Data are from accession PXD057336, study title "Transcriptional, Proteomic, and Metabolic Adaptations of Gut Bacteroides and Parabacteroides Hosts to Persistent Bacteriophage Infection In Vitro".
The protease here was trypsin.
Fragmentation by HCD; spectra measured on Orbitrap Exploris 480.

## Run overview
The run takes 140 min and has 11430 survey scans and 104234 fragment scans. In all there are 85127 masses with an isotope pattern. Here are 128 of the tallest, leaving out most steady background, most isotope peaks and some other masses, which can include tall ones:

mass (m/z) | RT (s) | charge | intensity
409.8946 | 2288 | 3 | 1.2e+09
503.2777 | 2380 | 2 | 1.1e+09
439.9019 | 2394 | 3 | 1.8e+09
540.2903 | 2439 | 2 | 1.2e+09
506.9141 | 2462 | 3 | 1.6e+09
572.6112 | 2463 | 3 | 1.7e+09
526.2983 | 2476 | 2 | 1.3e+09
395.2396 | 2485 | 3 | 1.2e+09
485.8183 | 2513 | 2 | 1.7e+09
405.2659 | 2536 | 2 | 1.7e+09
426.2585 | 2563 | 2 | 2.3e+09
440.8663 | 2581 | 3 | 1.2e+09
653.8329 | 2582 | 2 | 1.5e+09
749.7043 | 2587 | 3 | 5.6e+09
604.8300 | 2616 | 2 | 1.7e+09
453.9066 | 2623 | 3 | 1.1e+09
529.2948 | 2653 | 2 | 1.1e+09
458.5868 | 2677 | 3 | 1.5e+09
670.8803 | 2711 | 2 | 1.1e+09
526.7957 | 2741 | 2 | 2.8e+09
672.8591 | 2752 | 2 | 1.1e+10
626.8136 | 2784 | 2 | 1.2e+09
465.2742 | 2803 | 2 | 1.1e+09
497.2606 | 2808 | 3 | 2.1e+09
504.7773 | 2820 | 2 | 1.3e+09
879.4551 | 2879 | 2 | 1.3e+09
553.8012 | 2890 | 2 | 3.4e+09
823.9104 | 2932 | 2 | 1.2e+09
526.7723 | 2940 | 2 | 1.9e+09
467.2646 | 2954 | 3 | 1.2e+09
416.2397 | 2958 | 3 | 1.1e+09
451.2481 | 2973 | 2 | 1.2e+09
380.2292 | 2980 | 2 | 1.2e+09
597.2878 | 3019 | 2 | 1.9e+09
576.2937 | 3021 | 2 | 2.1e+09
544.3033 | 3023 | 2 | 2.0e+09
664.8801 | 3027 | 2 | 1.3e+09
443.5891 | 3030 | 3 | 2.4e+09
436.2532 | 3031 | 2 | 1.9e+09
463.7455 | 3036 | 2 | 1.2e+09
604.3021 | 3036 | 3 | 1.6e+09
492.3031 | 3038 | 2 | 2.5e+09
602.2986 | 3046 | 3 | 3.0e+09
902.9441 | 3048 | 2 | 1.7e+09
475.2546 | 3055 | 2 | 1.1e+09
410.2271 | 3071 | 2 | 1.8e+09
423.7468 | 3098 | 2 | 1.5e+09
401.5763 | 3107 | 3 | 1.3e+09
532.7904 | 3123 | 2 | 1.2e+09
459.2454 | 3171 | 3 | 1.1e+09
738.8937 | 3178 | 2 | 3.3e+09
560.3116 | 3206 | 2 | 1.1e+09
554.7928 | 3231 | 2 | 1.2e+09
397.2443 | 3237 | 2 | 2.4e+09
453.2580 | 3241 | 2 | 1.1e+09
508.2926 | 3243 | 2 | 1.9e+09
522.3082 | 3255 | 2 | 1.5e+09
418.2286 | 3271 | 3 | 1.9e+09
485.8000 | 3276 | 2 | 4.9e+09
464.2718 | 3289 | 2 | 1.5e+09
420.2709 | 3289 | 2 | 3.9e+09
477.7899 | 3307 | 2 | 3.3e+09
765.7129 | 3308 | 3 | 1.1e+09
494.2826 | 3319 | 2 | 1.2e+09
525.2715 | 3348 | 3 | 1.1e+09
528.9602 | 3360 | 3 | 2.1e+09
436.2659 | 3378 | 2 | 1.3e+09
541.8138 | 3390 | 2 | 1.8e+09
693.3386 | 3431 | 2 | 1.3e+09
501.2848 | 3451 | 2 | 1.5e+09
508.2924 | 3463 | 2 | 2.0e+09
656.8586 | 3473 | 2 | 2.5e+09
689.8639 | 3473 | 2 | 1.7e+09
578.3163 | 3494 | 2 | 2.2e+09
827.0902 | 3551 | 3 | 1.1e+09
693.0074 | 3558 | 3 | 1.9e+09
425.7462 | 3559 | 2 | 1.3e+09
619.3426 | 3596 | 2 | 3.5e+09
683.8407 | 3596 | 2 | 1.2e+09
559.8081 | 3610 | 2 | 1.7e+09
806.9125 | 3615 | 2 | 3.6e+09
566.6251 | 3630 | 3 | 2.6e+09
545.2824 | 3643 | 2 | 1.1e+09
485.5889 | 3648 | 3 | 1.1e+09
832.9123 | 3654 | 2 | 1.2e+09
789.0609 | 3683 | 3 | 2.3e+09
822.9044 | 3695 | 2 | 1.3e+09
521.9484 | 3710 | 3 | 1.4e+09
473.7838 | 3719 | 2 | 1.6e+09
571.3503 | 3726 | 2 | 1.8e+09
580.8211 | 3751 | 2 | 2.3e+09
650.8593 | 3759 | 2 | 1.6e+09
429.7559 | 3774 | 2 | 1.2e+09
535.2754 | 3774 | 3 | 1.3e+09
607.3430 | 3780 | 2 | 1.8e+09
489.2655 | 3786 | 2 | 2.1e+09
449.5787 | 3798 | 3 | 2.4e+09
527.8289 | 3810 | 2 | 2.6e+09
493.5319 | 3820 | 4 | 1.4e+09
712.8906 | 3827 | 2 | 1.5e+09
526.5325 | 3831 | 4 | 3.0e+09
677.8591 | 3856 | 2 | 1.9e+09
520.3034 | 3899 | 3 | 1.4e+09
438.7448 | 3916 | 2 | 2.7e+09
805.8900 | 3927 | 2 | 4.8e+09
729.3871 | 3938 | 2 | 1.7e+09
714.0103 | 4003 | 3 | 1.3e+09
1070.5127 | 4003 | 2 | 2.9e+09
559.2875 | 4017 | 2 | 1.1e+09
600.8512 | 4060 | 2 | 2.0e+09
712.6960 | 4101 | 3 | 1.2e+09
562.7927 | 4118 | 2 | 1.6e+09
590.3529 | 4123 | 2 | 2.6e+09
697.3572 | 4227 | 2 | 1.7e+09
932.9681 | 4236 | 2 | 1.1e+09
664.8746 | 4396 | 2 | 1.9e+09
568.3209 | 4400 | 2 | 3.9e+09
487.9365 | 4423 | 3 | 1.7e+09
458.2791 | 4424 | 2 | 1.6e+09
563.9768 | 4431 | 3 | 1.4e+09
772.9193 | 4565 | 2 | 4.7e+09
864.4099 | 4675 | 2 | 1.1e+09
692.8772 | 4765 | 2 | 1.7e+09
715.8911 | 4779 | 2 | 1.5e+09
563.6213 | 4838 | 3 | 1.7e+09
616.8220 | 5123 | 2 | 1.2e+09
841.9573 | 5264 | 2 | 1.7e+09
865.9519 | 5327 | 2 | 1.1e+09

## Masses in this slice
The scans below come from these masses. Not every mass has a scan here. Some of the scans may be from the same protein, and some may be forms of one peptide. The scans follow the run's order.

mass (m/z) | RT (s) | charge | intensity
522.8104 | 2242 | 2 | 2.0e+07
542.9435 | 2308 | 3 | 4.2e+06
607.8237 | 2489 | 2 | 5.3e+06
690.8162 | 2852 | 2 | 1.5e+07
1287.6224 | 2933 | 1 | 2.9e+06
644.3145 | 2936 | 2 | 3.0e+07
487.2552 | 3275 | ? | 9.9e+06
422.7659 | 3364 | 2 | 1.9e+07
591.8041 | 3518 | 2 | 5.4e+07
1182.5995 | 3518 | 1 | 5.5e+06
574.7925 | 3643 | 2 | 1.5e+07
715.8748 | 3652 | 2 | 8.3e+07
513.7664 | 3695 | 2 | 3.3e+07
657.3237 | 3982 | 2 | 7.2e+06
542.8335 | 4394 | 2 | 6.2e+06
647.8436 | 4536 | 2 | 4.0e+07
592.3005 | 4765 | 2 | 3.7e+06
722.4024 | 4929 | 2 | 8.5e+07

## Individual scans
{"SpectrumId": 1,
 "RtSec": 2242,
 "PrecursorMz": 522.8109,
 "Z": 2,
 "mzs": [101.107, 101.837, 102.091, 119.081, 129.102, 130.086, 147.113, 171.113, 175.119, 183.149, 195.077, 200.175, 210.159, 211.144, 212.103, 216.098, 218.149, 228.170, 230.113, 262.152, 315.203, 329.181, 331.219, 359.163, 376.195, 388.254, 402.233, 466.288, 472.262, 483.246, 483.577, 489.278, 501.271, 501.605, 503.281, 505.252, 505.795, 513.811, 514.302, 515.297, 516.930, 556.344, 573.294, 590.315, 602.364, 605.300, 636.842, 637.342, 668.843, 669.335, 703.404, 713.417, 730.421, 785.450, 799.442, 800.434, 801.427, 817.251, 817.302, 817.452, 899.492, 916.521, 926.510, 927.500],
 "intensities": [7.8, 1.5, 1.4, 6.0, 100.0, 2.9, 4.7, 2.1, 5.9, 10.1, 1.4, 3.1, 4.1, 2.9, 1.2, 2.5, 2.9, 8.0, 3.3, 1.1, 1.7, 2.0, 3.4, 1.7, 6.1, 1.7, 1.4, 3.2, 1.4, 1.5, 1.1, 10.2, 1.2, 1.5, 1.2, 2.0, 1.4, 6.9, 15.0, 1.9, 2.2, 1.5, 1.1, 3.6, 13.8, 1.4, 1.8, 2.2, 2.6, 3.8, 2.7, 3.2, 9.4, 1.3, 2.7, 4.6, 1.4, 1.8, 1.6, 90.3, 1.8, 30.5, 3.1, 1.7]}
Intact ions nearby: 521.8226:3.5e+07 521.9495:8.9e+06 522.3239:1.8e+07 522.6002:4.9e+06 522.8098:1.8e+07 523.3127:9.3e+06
Peak annotations: y1 +R 175.119 | y2 +S 262.152 | y3 +N 376.195 | y4 +I 489.278 | y5 +L 602.364 | y6 +Q 730.421 | y7 +S 817.452 | y8 +V 916.521 | b2 +KV 228.170 | b3 +S 315.203 | b5 +QL 556.344 | y3-NH3 359.163 | y7-H2O 799.442 | y7-NH3 800.434 | y8-NH3 899.492 | b2-H2O 210.159 | b2-NH3 211.144 | a1 101.107 | a2 200.175 | p-H2O^2 513.811 | p-NH3^2 514.302 | int SQ 216.098 | int SQL 329.181
Proposed sequence: KVSQLINSR (prob. 99%)
From: Alanine racemase (DWZ32_10045, A0A3E4KTX7, Bacteroides intestinalis)

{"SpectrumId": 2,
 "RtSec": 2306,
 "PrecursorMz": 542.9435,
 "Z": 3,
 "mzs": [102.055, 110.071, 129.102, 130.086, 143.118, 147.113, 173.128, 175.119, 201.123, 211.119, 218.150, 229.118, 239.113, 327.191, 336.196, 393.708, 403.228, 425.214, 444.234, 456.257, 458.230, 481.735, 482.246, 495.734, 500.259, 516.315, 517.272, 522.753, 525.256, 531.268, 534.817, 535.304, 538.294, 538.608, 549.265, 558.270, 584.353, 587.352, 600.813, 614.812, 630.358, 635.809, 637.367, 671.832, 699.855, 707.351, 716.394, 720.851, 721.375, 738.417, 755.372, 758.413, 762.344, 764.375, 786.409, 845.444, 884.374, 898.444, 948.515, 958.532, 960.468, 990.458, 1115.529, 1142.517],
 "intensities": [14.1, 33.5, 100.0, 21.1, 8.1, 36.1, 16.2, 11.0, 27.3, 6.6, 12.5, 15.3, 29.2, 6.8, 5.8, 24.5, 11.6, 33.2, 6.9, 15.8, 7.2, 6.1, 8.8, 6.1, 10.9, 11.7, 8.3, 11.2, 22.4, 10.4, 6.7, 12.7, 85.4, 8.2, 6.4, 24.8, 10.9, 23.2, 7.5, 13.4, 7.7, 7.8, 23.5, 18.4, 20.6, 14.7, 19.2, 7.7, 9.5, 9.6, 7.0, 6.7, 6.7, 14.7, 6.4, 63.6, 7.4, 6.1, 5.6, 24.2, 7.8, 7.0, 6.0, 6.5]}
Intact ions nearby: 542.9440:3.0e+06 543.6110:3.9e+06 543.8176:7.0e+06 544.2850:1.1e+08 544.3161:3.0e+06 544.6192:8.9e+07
Peak annotations: y1 +R 175.119 | y3 +SY 425.214 | y4 +I 538.294 | y5 +V 637.367 | y6 +T 738.417 | y7 +C[Carbamidomethyl] 898.444 | y9 +ED 1142.517 | y10^2 +K 635.809 | y11^2 +K 699.855 | y12^2 +E 764.375 | b2 +VE 229.118 | b8 990.458 | b8^2 495.734 | y12-H2O^2 755.372 | a2 201.123 | imm(E) 102.055
Proposed sequence: VEKKEDC[Carbamidomethyl]TVISYR (prob. 99%)
From: Alanine racemase (DWZ32_10045, A0A3E4KTX7, Bacteroides intestinalis)
Apparently also in the isolation window: KLSQIVENR (2+), giving y4 517.272 | y5 630.358 | y6 758.413 | y7 845.444 | y8 958.532

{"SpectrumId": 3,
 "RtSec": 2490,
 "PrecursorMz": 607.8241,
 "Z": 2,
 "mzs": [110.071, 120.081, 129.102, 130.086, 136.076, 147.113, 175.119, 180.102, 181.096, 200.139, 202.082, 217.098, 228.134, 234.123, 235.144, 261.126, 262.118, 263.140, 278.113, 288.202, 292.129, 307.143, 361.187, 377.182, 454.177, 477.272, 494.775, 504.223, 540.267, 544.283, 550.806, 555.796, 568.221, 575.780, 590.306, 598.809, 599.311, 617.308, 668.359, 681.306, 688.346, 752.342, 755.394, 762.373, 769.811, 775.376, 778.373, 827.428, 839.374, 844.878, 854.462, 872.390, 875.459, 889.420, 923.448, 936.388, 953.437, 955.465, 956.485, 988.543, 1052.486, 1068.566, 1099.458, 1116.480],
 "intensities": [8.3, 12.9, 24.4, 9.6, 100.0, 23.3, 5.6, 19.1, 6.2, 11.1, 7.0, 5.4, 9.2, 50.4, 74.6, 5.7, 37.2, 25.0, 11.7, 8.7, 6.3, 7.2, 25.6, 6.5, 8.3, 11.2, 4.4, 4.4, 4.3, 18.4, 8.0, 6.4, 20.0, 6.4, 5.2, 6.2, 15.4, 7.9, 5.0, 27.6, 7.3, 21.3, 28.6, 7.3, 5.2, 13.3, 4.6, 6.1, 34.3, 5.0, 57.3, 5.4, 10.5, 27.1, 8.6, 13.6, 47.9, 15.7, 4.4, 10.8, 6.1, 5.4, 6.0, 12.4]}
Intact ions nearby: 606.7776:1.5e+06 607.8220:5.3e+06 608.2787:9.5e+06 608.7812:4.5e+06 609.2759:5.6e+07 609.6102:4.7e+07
Peak annotations: y1 +K 147.113 | y4 +ETY 540.267 | y5 +K 668.359 | y6 +S 755.394 | y7 +V 854.462 | y8^2 +V 477.272 | y9^2 +F 550.806 | b2 +NF 262.118 | b3 +V 361.187 | y1-H2O 129.102 | y1-NH3 130.086 | a2 234.123 | p-NH3^2 599.311 | imm(F) 120.081 | imm(Y) 136.076
Proposed sequence: NFVVSKETYK (prob. 99%)
From: Alanine racemase (DWZ32_10045, A0A3E4KTX7, Bacteroides intestinalis)
Apparently also in the isolation window: VYNSALNM[Oxidation]C[Carbamidomethyl]K (2+), giving b2 263.140 | y2 307.143 | b3 377.182 | y3 454.177 | y4 568.221 | y5 681.306 | y6 752.342 | b7 762.373 | y7 839.374 | y9 1116.480

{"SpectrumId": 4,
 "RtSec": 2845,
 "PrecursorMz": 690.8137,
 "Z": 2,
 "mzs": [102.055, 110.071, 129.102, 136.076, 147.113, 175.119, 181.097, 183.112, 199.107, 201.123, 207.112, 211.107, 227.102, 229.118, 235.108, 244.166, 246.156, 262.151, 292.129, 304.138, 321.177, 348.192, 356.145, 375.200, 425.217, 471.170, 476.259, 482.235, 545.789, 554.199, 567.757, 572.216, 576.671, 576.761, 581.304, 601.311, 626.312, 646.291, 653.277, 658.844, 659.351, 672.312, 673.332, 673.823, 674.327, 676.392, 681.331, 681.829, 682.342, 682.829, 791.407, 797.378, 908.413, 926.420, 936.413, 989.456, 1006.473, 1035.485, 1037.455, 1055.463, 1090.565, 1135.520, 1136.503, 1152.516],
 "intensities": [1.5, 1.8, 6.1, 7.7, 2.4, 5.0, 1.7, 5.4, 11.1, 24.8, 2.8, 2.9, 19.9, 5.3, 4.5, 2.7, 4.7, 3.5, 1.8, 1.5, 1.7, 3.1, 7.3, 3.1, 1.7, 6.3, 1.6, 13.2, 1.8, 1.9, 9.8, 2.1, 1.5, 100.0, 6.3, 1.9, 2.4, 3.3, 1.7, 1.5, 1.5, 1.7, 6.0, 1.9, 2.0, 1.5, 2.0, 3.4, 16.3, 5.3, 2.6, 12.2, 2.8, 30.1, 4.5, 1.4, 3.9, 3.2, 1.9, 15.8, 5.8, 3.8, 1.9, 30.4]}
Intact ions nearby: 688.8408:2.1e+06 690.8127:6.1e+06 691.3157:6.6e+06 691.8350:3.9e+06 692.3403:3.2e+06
Peak annotations: y1 +R 175.119 | y2 +S 262.151 | y3 +Y 425.217 | y4 +G 482.235 | y5 +V 581.304 | y7 +DT 797.378 | y8 +E 926.420 | y9 +E 1055.463 | y10 +P 1152.516 | y10^2 576.761 | b2 +EV 229.118 | y8-H2O 908.413 | y9-H2O 1037.455 | y10-H2O^2 567.757 | b2-H2O 211.107 | a1 102.055 | a2 201.123 | int PE-CO 199.107 | int PE 227.102 | int PEE 356.145 | int PEED 471.170 | int PEEDT 572.216 | imm(Y) 136.076
Proposed sequence: EVPEEDTVGYSR (prob. 90%)
From: Alanine racemase (DWZ32_10045, A0A3E4KTX7, Bacteroides intestinalis)

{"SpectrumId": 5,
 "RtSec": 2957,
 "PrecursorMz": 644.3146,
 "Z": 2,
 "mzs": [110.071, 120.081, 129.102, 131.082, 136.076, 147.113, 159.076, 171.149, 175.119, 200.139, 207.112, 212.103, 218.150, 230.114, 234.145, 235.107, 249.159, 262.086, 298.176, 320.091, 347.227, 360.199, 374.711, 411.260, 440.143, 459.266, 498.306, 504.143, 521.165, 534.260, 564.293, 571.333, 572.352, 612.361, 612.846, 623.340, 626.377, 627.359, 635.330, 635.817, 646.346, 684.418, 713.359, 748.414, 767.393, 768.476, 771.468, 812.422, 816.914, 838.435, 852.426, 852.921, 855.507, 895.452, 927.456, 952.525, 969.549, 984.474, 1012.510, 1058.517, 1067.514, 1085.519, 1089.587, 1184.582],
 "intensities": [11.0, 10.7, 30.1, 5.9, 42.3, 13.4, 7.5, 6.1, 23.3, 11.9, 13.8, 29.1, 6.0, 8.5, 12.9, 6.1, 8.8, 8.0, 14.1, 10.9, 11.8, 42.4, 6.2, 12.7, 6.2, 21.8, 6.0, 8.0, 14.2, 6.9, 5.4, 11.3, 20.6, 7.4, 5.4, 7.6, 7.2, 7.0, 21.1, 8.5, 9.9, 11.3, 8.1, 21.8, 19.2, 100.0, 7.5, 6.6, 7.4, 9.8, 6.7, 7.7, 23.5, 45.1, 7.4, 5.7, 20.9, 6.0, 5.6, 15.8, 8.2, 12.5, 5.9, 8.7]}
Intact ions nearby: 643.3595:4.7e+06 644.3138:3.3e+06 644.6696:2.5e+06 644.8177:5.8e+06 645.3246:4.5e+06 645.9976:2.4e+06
Peak annotations: y1 +K 147.113 | y2 +A 218.150 | y5 +YEI 623.340 | y7 +GS 767.393 | y8 +A 838.435 | y9 +G 895.452 | y10 +Y 1058.517 | b2 +AS 159.076 | b3 +A 230.114 | y1-H2O 129.102 | y2-H2O 200.139 | b3-H2O 212.103 | a2 131.082 | imm(Y) 136.076
Proposed sequence: ASAYGAGSYEIAK (prob. 99%)
From: Alanine racemase (DWZ32_10045, A0A3E4KTX7, Bacteroides intestinalis)

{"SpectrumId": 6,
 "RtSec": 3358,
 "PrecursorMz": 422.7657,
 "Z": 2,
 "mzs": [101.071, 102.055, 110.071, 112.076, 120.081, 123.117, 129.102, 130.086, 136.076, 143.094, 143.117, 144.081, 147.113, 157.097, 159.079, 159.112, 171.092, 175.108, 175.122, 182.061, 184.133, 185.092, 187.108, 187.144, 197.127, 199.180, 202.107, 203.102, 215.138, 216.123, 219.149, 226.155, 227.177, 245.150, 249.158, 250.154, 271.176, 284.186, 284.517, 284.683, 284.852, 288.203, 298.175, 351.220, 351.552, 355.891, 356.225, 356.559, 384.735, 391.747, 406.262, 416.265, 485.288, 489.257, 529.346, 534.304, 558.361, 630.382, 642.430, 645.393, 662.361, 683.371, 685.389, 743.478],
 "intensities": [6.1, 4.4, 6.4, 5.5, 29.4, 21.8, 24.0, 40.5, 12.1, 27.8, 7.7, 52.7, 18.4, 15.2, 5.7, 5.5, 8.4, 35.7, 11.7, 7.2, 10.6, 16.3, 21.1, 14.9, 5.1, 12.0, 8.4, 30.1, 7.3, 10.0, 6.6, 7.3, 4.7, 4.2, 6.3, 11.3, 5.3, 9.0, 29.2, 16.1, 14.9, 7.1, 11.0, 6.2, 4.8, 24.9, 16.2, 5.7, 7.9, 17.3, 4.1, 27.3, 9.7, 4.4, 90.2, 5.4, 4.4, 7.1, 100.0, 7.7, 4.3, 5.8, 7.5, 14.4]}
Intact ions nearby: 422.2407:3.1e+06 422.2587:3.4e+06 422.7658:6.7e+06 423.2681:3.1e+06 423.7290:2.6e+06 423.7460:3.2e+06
Peak annotations: y1 +R 175.122 | y2 +I 288.203 | y3 +Q 416.265 | y4 +L 529.346 | y5 +I 642.430 | y6 +T 743.478 | b2 +TT 203.102 | y2-NH3 271.176 | b2-H2O 185.092 | b3-H2O 298.175 | a2 175.108 | imm(Q) 101.071
Proposed sequence: TTILQIR (prob. 99%)
From: Alanine racemase (DWZ32_10045, A0A3E4KTX7, Bacteroides intestinalis)

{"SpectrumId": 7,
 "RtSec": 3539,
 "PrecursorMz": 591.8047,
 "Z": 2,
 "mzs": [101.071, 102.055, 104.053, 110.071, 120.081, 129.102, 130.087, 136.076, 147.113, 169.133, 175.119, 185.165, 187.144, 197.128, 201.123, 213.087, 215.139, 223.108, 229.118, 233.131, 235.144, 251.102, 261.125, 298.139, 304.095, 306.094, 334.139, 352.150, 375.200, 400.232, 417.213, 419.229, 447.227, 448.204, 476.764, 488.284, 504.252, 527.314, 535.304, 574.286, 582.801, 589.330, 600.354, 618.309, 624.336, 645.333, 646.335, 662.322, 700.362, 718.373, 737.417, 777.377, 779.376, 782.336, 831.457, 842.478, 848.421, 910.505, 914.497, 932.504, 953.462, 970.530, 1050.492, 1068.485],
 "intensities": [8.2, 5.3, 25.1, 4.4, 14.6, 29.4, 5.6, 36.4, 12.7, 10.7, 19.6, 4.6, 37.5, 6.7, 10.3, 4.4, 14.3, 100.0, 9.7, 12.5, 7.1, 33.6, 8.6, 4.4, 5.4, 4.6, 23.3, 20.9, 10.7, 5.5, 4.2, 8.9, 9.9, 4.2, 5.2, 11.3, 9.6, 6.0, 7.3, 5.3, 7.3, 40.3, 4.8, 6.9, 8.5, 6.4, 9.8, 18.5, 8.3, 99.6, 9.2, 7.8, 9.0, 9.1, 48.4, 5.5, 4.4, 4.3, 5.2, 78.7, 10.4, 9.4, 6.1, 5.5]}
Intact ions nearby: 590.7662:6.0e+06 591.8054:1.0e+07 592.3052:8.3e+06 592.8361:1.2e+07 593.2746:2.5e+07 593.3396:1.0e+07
Peak annotations: y1 +R 175.119 | y3 +AE 375.200 | y4 +I 488.284 | y5 +T 589.330 | y6 +E 718.373 | y7 +I 831.457 | y8 +T 932.504 | b2 +SY 251.102 | b3 +T 352.150 | y6-H2O 700.362 | y8-H2O 914.497 | b3-H2O 334.139 | b4-H2O 447.227 | a2 223.108 | p-H2O^2 582.801 | int TI-CO 187.144 | int TI-H2O 197.128 | int TI 215.139 | imm(E) 102.055 | imm(Y) 136.076
Proposed sequence: SYTIETIAER (prob. 99%)
From: Alanine racemase (DWZ32_10045, A0A3E4KTX7, Bacteroides intestinalis)
Apparently also in the isolation window: LDSFTGIGDEK (2+), giving y1 147.113 | b2 229.118 | y4 448.204 | y6 618.309 | y9 953.462 | y10 1068.485

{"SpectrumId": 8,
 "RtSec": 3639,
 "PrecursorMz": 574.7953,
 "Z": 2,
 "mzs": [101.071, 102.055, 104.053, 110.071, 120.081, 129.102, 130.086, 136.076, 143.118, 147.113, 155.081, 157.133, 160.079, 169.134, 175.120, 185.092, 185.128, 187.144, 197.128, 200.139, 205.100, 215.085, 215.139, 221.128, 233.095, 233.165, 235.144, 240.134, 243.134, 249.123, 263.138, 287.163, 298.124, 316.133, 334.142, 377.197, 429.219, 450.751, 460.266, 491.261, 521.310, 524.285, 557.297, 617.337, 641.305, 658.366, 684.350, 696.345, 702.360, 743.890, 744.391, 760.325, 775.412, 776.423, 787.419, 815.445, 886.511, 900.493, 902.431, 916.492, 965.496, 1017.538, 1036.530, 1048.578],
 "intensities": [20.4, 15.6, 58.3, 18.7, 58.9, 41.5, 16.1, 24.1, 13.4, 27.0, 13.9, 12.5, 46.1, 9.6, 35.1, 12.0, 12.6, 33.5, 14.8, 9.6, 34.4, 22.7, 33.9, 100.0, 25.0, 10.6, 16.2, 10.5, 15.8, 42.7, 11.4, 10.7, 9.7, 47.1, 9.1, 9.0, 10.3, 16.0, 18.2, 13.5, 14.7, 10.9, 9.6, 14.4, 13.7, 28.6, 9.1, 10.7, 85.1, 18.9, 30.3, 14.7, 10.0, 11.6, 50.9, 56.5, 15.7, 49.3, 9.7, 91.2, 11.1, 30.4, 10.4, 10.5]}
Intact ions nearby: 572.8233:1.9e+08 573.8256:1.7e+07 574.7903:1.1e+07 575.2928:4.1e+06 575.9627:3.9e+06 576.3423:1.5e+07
Peak annotations: y1 +R 175.120 | y3 +AM 377.197 | y5^2 +PV 287.163 | y6 +E 702.360 | y7 +L 815.445 | y8 +T 916.492 | y9 +T 1017.538 | b2 +MT 233.095 | b3 +T 334.142 | y6-H2O 684.350 | b2-H2O 215.085 | b3-H2O 316.133 | b4-H2O 429.219 | a2 205.100 | imm(E) 102.055 | imm(M) 104.053
Proposed sequence: MTTLEPVAMR (prob. 99%)
From: Alanine racemase (DWZ32_10045, A0A3E4KTX7, Bacteroides intestinalis)

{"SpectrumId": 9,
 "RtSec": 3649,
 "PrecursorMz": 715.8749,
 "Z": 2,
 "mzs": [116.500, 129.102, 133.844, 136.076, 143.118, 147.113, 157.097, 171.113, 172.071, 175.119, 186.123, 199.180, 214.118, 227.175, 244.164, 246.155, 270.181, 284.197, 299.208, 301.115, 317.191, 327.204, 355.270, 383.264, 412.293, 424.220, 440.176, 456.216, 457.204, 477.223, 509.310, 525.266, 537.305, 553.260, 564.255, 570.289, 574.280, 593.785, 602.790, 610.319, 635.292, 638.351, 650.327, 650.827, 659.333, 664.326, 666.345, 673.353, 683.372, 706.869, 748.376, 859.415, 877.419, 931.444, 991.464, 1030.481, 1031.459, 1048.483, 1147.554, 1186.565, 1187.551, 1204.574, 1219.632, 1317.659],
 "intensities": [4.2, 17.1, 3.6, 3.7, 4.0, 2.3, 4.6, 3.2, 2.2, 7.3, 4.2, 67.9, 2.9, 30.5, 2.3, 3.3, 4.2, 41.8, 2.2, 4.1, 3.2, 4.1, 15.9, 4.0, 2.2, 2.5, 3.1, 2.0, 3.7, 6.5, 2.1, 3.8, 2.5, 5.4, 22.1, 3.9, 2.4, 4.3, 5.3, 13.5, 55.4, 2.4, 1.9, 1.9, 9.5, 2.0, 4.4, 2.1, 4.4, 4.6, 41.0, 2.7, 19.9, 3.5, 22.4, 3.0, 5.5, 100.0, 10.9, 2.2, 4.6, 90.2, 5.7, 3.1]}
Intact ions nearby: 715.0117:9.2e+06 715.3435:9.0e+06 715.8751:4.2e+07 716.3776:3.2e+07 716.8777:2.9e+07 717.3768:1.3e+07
Peak annotations: y1 +R 175.119 | y2 +A 246.155 | y3 +A 317.191 | y4 +C[Carbamidomethyl] 477.223 | y5 +S 564.255 | y6 +A 635.292 | y7 +I 748.376 | y8 +E 877.419 | y9 +N 991.464 | y10 +G 1048.483 | y11 +V 1147.554 | y11^2 574.280 | y12 +G 1204.574 | y12^2 602.790 | y13 +I 1317.659 | y13^2 659.333 | b2 +II 227.175 | b3 +G 284.197 | b4 +V 383.264 | b7 +GNE 683.372 | y8-H2O 859.415 | y10-H2O 1030.481 | y10-NH3 1031.459 | y12-H2O 1186.565 | y12-NH3 1187.551 | y12-H2O^2 593.785 | y13-H2O^2 650.327 | b6-NH3 537.305 | b7-NH3 666.345 | a2 199.180 | a4 355.270 | p-H2O^2 706.869 | int GV-CO 129.102 | int IG-CO 143.118 | int GV 157.097 | int IG 171.113 | int GN 172.071 | int GVG 214.118 | int IGV 270.181 | int GNE 301.115 | int IGVG 327.204 | y13-H2O^2+i 650.827
Proposed sequence: IIGVGNEIASC[Carbamidomethyl]AAR (prob. 99%)
From: Alanine racemase (DWZ32_10045, A0A3E4KTX7, Bacteroides intestinalis)

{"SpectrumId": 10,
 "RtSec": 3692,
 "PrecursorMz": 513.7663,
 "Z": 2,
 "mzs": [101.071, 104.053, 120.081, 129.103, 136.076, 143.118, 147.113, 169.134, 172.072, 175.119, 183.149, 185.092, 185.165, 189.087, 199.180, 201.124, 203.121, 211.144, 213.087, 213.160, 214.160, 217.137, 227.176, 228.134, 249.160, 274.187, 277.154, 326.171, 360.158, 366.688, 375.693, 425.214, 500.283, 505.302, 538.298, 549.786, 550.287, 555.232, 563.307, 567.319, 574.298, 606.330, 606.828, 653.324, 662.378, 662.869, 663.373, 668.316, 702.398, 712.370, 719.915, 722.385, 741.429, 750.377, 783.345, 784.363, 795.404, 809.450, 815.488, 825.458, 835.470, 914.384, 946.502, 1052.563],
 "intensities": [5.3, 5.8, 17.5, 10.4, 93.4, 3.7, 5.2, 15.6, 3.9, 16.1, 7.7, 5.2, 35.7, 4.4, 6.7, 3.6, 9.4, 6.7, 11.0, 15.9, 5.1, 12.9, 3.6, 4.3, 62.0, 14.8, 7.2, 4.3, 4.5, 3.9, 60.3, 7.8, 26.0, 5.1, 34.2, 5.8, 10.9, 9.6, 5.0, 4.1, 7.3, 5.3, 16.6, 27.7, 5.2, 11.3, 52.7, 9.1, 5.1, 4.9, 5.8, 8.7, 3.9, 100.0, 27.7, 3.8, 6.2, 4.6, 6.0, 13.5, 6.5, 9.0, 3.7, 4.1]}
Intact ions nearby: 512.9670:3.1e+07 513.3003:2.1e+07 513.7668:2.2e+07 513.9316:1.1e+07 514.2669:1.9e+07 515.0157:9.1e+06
Peak annotations: y1 +R 175.119 | y3 +YS 425.214 | y4 +L 538.298 | y5 +D 653.324 | y6 +P 750.377 | y6^2 375.693 | b2 +YI 277.154 | y6-H2O^2 366.688 | a2 249.160 | int IP-CO 183.149 | int PD-CO 185.092 | int IP 211.144 | int PD 213.087 | int IPD 326.171 | imm(Y) 136.076
Proposed sequence: YIPDLYSR (prob. 99%)
From: Alanine racemase (DWZ32_10045, A0A3E4KTX7, Bacteroides intestinalis)
Apparently also in the isolation window: LMDIGC[Carbamidomethyl]YR (2+), giving b3 360.158 | y4 555.232 | y5 668.316 | y6 783.345 | y7 914.384

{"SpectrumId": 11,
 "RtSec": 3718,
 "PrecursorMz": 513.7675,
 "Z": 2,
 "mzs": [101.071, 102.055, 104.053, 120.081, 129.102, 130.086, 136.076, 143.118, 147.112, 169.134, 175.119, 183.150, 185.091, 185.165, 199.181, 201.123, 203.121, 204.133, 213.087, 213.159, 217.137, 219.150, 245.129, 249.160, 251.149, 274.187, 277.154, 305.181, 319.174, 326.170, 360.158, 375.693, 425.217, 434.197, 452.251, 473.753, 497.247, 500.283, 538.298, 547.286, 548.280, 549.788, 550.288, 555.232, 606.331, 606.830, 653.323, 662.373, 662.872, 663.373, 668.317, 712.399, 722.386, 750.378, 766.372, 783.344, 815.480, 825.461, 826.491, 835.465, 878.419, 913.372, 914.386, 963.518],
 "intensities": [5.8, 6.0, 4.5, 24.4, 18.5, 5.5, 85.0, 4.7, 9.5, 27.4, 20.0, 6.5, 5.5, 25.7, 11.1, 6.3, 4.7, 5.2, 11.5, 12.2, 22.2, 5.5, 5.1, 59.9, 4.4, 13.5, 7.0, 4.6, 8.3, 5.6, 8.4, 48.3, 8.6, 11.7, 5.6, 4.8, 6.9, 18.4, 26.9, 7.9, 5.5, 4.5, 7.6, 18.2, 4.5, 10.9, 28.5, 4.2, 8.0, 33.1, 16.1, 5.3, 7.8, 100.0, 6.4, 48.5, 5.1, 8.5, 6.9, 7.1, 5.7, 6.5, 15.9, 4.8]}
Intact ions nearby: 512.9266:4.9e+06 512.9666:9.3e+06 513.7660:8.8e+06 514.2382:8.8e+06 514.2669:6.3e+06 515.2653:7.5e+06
Same precursor as scan 10 and at about the same time. Recurring here: that scan's b2, y1, y3, y4, y5, y6 and y6^2.
Peak annotations: y1 +R 175.119 | y3 +YS 425.217 | y4 +L 538.298 | y5 +D 653.323 | y6 +P 750.378 | y6^2 375.693 | b2 +YI 277.154 | a2 249.160 | int PD-CO 185.091 | int PD 213.087 | int IPD 326.170 | imm(Y) 136.076
Proposed sequence: YIPDLYSR (prob. 99%)
From: Alanine racemase (DWZ32_10045, A0A3E4KTX7, Bacteroides intestinalis)
Apparently also in the isolation window: LMDIGC[Carbamidomethyl]YR (2+), giving b3 360.158 | y4 555.232 | y5 668.317 | y6 783.344 | y7 914.386

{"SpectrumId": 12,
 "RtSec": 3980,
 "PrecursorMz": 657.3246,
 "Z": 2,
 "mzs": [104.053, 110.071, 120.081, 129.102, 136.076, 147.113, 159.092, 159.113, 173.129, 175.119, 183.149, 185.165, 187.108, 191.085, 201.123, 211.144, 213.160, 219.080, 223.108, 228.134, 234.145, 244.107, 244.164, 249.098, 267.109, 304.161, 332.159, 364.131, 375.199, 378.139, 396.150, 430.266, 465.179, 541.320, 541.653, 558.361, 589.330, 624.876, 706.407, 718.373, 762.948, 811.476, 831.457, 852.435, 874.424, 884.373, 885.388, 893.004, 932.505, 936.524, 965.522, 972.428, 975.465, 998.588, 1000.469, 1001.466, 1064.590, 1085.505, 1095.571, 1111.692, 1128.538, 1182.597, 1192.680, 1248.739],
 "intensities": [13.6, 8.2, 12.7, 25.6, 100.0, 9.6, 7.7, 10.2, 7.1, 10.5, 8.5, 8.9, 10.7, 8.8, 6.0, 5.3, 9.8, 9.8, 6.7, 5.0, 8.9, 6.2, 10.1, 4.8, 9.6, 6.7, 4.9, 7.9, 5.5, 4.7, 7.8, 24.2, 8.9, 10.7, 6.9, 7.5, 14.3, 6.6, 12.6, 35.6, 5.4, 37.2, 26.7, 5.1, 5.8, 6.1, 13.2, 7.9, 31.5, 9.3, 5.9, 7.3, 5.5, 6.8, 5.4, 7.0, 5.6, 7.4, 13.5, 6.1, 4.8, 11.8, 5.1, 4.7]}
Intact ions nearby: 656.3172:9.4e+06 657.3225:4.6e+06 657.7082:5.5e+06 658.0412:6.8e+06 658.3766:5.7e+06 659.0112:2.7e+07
Against scan 7, the neutral mass is about 131.04 Da heavier. Recurring here: that scan's y1, y3, y5, y6, y7 and y8.
Peak annotations: y1 +R 175.119 | y2 +E 304.161 | y3 +A 375.199 | y5 +TI 589.330 | y6 +E 718.373 | y7 +I 831.457 | y8 +T 932.505 | y9 +Y 1095.571 | y10 +S 1182.597 | b2 +MS 219.080 | b3-H2O 364.131 | b4-H2O 465.179 | a2 191.085 | imm(M) 104.053 | imm(Y) 136.076
Proposed sequence: MSYTIETIAER (prob. 99%)
From: Alanine racemase (DWZ32_10045, A0A3E4KTX7, Bacteroides intestinalis)

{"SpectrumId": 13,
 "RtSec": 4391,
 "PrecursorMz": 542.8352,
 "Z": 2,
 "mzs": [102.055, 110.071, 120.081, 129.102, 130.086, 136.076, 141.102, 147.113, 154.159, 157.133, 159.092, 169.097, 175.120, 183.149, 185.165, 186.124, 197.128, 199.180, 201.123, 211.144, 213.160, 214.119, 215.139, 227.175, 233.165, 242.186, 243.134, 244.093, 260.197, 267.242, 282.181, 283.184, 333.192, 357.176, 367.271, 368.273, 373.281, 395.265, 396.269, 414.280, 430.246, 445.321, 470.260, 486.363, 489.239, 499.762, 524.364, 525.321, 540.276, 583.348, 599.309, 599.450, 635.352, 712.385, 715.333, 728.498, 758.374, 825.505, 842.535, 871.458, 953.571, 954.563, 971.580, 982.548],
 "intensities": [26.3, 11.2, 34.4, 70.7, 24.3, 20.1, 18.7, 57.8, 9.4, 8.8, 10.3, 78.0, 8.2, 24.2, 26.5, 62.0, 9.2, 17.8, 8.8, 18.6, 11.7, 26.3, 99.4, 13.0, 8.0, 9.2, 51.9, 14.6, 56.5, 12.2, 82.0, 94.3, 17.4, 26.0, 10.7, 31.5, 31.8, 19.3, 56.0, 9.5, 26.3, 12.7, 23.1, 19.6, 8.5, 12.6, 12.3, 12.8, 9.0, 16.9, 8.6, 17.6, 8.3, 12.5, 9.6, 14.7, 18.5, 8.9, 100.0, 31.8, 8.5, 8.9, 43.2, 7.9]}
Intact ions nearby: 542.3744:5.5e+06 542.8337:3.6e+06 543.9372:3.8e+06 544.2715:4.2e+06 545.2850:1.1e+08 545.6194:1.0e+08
Peak annotations: y1 +K 147.113 | y2 +I 260.197 | y3 +L 373.281 | y4 +I 486.363 | y5 +I 599.450 | y6 +E 728.498 | y7 +N 842.535 | y8 +E 971.580 | b2 +LE 243.134 | b3 +N 357.176 | b5 +EI 599.309 | b6 +I 712.385 | y1-H2O 129.102 | y1-NH3 130.086 | y2-H2O 242.186 | y7-NH3 825.505 | y8-H2O 953.571 | y8-NH3 954.563 | a2 215.139 | int NEII 470.260 | imm(E) 102.055
Proposed sequence: LENEIILIK (prob. 99%)
From: Alanine racemase (DWZ32_10045, A0A3E4KTX7, Bacteroides intestinalis)

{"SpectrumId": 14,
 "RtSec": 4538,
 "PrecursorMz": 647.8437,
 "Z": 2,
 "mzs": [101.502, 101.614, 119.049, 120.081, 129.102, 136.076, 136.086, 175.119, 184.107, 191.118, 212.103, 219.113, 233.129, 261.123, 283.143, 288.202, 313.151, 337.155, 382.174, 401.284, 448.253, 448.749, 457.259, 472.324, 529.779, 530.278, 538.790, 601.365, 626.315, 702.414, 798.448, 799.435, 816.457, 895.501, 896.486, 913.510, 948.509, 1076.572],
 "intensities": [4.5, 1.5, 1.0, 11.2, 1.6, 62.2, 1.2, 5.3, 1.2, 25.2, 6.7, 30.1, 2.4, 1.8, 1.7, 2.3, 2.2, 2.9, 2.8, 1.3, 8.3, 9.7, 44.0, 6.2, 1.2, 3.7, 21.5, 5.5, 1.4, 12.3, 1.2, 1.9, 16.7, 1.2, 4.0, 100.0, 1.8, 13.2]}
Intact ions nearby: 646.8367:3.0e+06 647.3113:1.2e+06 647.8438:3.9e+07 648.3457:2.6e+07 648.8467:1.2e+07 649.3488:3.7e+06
Peak annotations: y1 +R 175.119 | y2 +L 288.202 | y3 +L 401.284 | y4 +A 472.324 | y5 +E 601.365 | y6 +T 702.414 | y7 +N 816.457 | y8 +P 913.510 | y8^2 457.259 | y9 +Y 1076.572 | y9^2 538.790 | b2 +AF 219.113 | b3 +Y 382.174 | y7-H2O 798.448 | y7-NH3 799.435 | y8-H2O 895.501 | y8-NH3 896.486 | y8-H2O^2 448.253 | y8-NH3^2 448.749 | y9-H2O^2 529.779 | y9-NH3^2 530.278 | a2 191.118 | int PN-CO 184.107 | int PN 212.103 | int YP-CO 233.129 | int YP 261.123 | int PNT 313.151 | int PNTEAL 626.315 | imm(F) 120.081 | imm(Y) 136.076
Proposed sequence: AFYPNTEALLR (prob. 99%)
From: Alanine racemase (DWZ32_10045, A0A3E4KTX7, Bacteroides intestinalis)

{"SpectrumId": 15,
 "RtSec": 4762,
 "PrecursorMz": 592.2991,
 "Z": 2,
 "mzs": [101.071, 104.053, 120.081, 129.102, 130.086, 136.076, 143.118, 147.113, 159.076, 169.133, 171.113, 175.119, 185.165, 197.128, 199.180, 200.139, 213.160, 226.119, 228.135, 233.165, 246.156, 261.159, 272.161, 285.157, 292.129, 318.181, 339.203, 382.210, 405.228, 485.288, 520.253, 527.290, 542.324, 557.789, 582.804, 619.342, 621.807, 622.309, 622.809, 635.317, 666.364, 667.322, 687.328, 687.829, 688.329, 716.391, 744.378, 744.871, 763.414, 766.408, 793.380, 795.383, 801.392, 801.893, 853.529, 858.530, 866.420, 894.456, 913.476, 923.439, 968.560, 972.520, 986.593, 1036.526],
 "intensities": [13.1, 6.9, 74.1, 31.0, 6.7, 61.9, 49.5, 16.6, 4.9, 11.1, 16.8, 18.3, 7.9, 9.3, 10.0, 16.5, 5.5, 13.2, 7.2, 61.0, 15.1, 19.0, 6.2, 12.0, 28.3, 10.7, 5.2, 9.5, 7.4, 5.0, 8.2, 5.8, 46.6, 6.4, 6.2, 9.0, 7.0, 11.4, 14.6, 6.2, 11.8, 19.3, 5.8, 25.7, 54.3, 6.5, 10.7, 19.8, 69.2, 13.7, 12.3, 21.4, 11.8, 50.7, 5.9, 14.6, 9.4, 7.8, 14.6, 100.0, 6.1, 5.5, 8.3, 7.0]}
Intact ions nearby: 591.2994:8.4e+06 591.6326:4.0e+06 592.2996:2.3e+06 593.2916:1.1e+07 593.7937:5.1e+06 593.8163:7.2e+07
Peak annotations: y1 +R 175.119 | y3 +MV 405.228 | y4 +D 520.253 | y5 +F 667.322 | y6 +Q 795.383 | y7 +A 866.420 | y8 +G 923.439 | y9 +L 1036.526 | b2 +FL 261.159 | b3 +G 318.181 | a2 233.165 | imm(Q) 101.071 | imm(M) 104.053 | imm(F) 120.081
Proposed sequence: FLGAQFDMVR (prob. 99%)
From: Alanine racemase (DWZ32_10045, A0A3E4KTX7, Bacteroides intestinalis)
Apparently also in the isolation window: AGYMPPFFQK (2+), giving y1 147.113 | b3 292.129 | y5 666.364 | y6 763.414 | y7 894.456

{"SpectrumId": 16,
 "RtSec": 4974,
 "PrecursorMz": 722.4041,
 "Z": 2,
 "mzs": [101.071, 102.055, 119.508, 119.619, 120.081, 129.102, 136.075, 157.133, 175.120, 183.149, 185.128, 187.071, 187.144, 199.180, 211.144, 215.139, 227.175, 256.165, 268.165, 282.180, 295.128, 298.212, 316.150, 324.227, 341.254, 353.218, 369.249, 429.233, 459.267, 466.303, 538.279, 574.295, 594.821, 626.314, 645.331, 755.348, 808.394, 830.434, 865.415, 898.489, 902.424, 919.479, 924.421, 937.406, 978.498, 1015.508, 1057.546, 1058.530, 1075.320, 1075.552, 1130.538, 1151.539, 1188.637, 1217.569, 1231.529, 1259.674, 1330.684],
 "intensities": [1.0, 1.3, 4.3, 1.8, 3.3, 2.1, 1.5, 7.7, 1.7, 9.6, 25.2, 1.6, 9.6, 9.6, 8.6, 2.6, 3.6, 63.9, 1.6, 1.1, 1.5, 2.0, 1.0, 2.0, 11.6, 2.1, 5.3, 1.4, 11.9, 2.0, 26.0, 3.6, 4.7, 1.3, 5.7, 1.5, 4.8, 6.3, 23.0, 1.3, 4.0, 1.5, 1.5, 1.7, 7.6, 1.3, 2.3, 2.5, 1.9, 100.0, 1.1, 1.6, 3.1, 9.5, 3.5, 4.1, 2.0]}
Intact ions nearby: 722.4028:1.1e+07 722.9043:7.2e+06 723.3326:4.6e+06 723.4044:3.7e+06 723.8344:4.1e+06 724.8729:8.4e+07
Peak annotations: y1 +R 175.120 | y4 +GLN 459.267 | y5 +D 574.295 | y6 +A 645.331 | y7 +Y 808.394 | y8 +G 865.415 | y9 +I 978.498 | y10 +P 1075.552 | y10^2 538.279 | y11 +L 1188.637 | y11^2 594.821 | y12 +A 1259.674 | b2 +IA 185.128 | b3 +A 256.165 | b4 +L 369.249 | b5 +P 466.303 | y10-H2O 1057.546 | y10-NH3 1058.530 | a2 157.133 | a4 341.254 | int LP-CO 183.149 | int AD 187.071 | int LP 211.144 | int PIG 268.165 | int ALP 282.180 | int LPI 324.227 | int AALP 353.218 | imm(Y) 136.075
Proposed sequence: IAALPIGYADGLNR (prob. 90%) or IAAIPIGYADGLNR (prob. 10%)
Leucine and isoleucine cannot be told apart here.
From: Alanine racemase (DWZ32_10045, A0A3E4KTX7, Bacteroides intestinalis)

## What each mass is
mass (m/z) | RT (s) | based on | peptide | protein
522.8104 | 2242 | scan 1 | KVSQLINSR | Alanine racemase (A0A3E4KTX7)
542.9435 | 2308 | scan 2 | VEKKEDC[Carbamidomethyl]TVISYR | Alanine racemase (A0A3E4KTX7)
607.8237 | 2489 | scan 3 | NFVVSKETYK | Alanine racemase (A0A3E4KTX7)
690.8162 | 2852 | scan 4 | EVPEEDTVGYSR | Alanine racemase (A0A3E4KTX7)
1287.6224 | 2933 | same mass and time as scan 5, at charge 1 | ASAYGAGSYEIAK | Alanine racemase (A0A3E4KTX7)
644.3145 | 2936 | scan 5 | ASAYGAGSYEIAK | Alanine racemase (A0A3E4KTX7)
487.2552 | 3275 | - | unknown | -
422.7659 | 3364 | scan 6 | TTILQIR | Alanine racemase (A0A3E4KTX7)
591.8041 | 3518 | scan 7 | SYTIETIAER | Alanine racemase (A0A3E4KTX7)
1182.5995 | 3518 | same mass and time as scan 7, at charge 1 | SYTIETIAER | Alanine racemase (A0A3E4KTX7)
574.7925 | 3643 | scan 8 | MTTLEPVAMR | Alanine racemase (A0A3E4KTX7)
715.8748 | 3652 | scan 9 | IIGVGNEIASC[Carbamidomethyl]AAR | Alanine racemase (A0A3E4KTX7)
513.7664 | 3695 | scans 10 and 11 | YIPDLYSR | Alanine racemase (A0A3E4KTX7)
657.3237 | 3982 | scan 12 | MSYTIETIAER | Alanine racemase (A0A3E4KTX7)
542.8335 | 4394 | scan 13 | LENEIILIK | Alanine racemase (A0A3E4KTX7)
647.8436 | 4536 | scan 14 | AFYPNTEALLR | Alanine racemase (A0A3E4KTX7)
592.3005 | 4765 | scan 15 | FLGAQFDMVR | Alanine racemase (A0A3E4KTX7)
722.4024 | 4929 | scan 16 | IAALPIGYADGLNR | Alanine racemase (A0A3E4KTX7)

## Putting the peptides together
- Scans 1, 2, 3, 4, 5, 6, 7, 8, 9, 10, 11, 12, 13, 14, 15 and 16: 15 peptides of Alanine racemase (DWZ32_10045, A0A3E4KTX7, Bacteroides intestinalis). These scans cover residues 1-11, 55-62, 66-75, 277-289, 331-340, 402-410, 415-428, 434-444, 453-461, 514-526, 688-697, 721-739 and 749-762 of its 842 residues.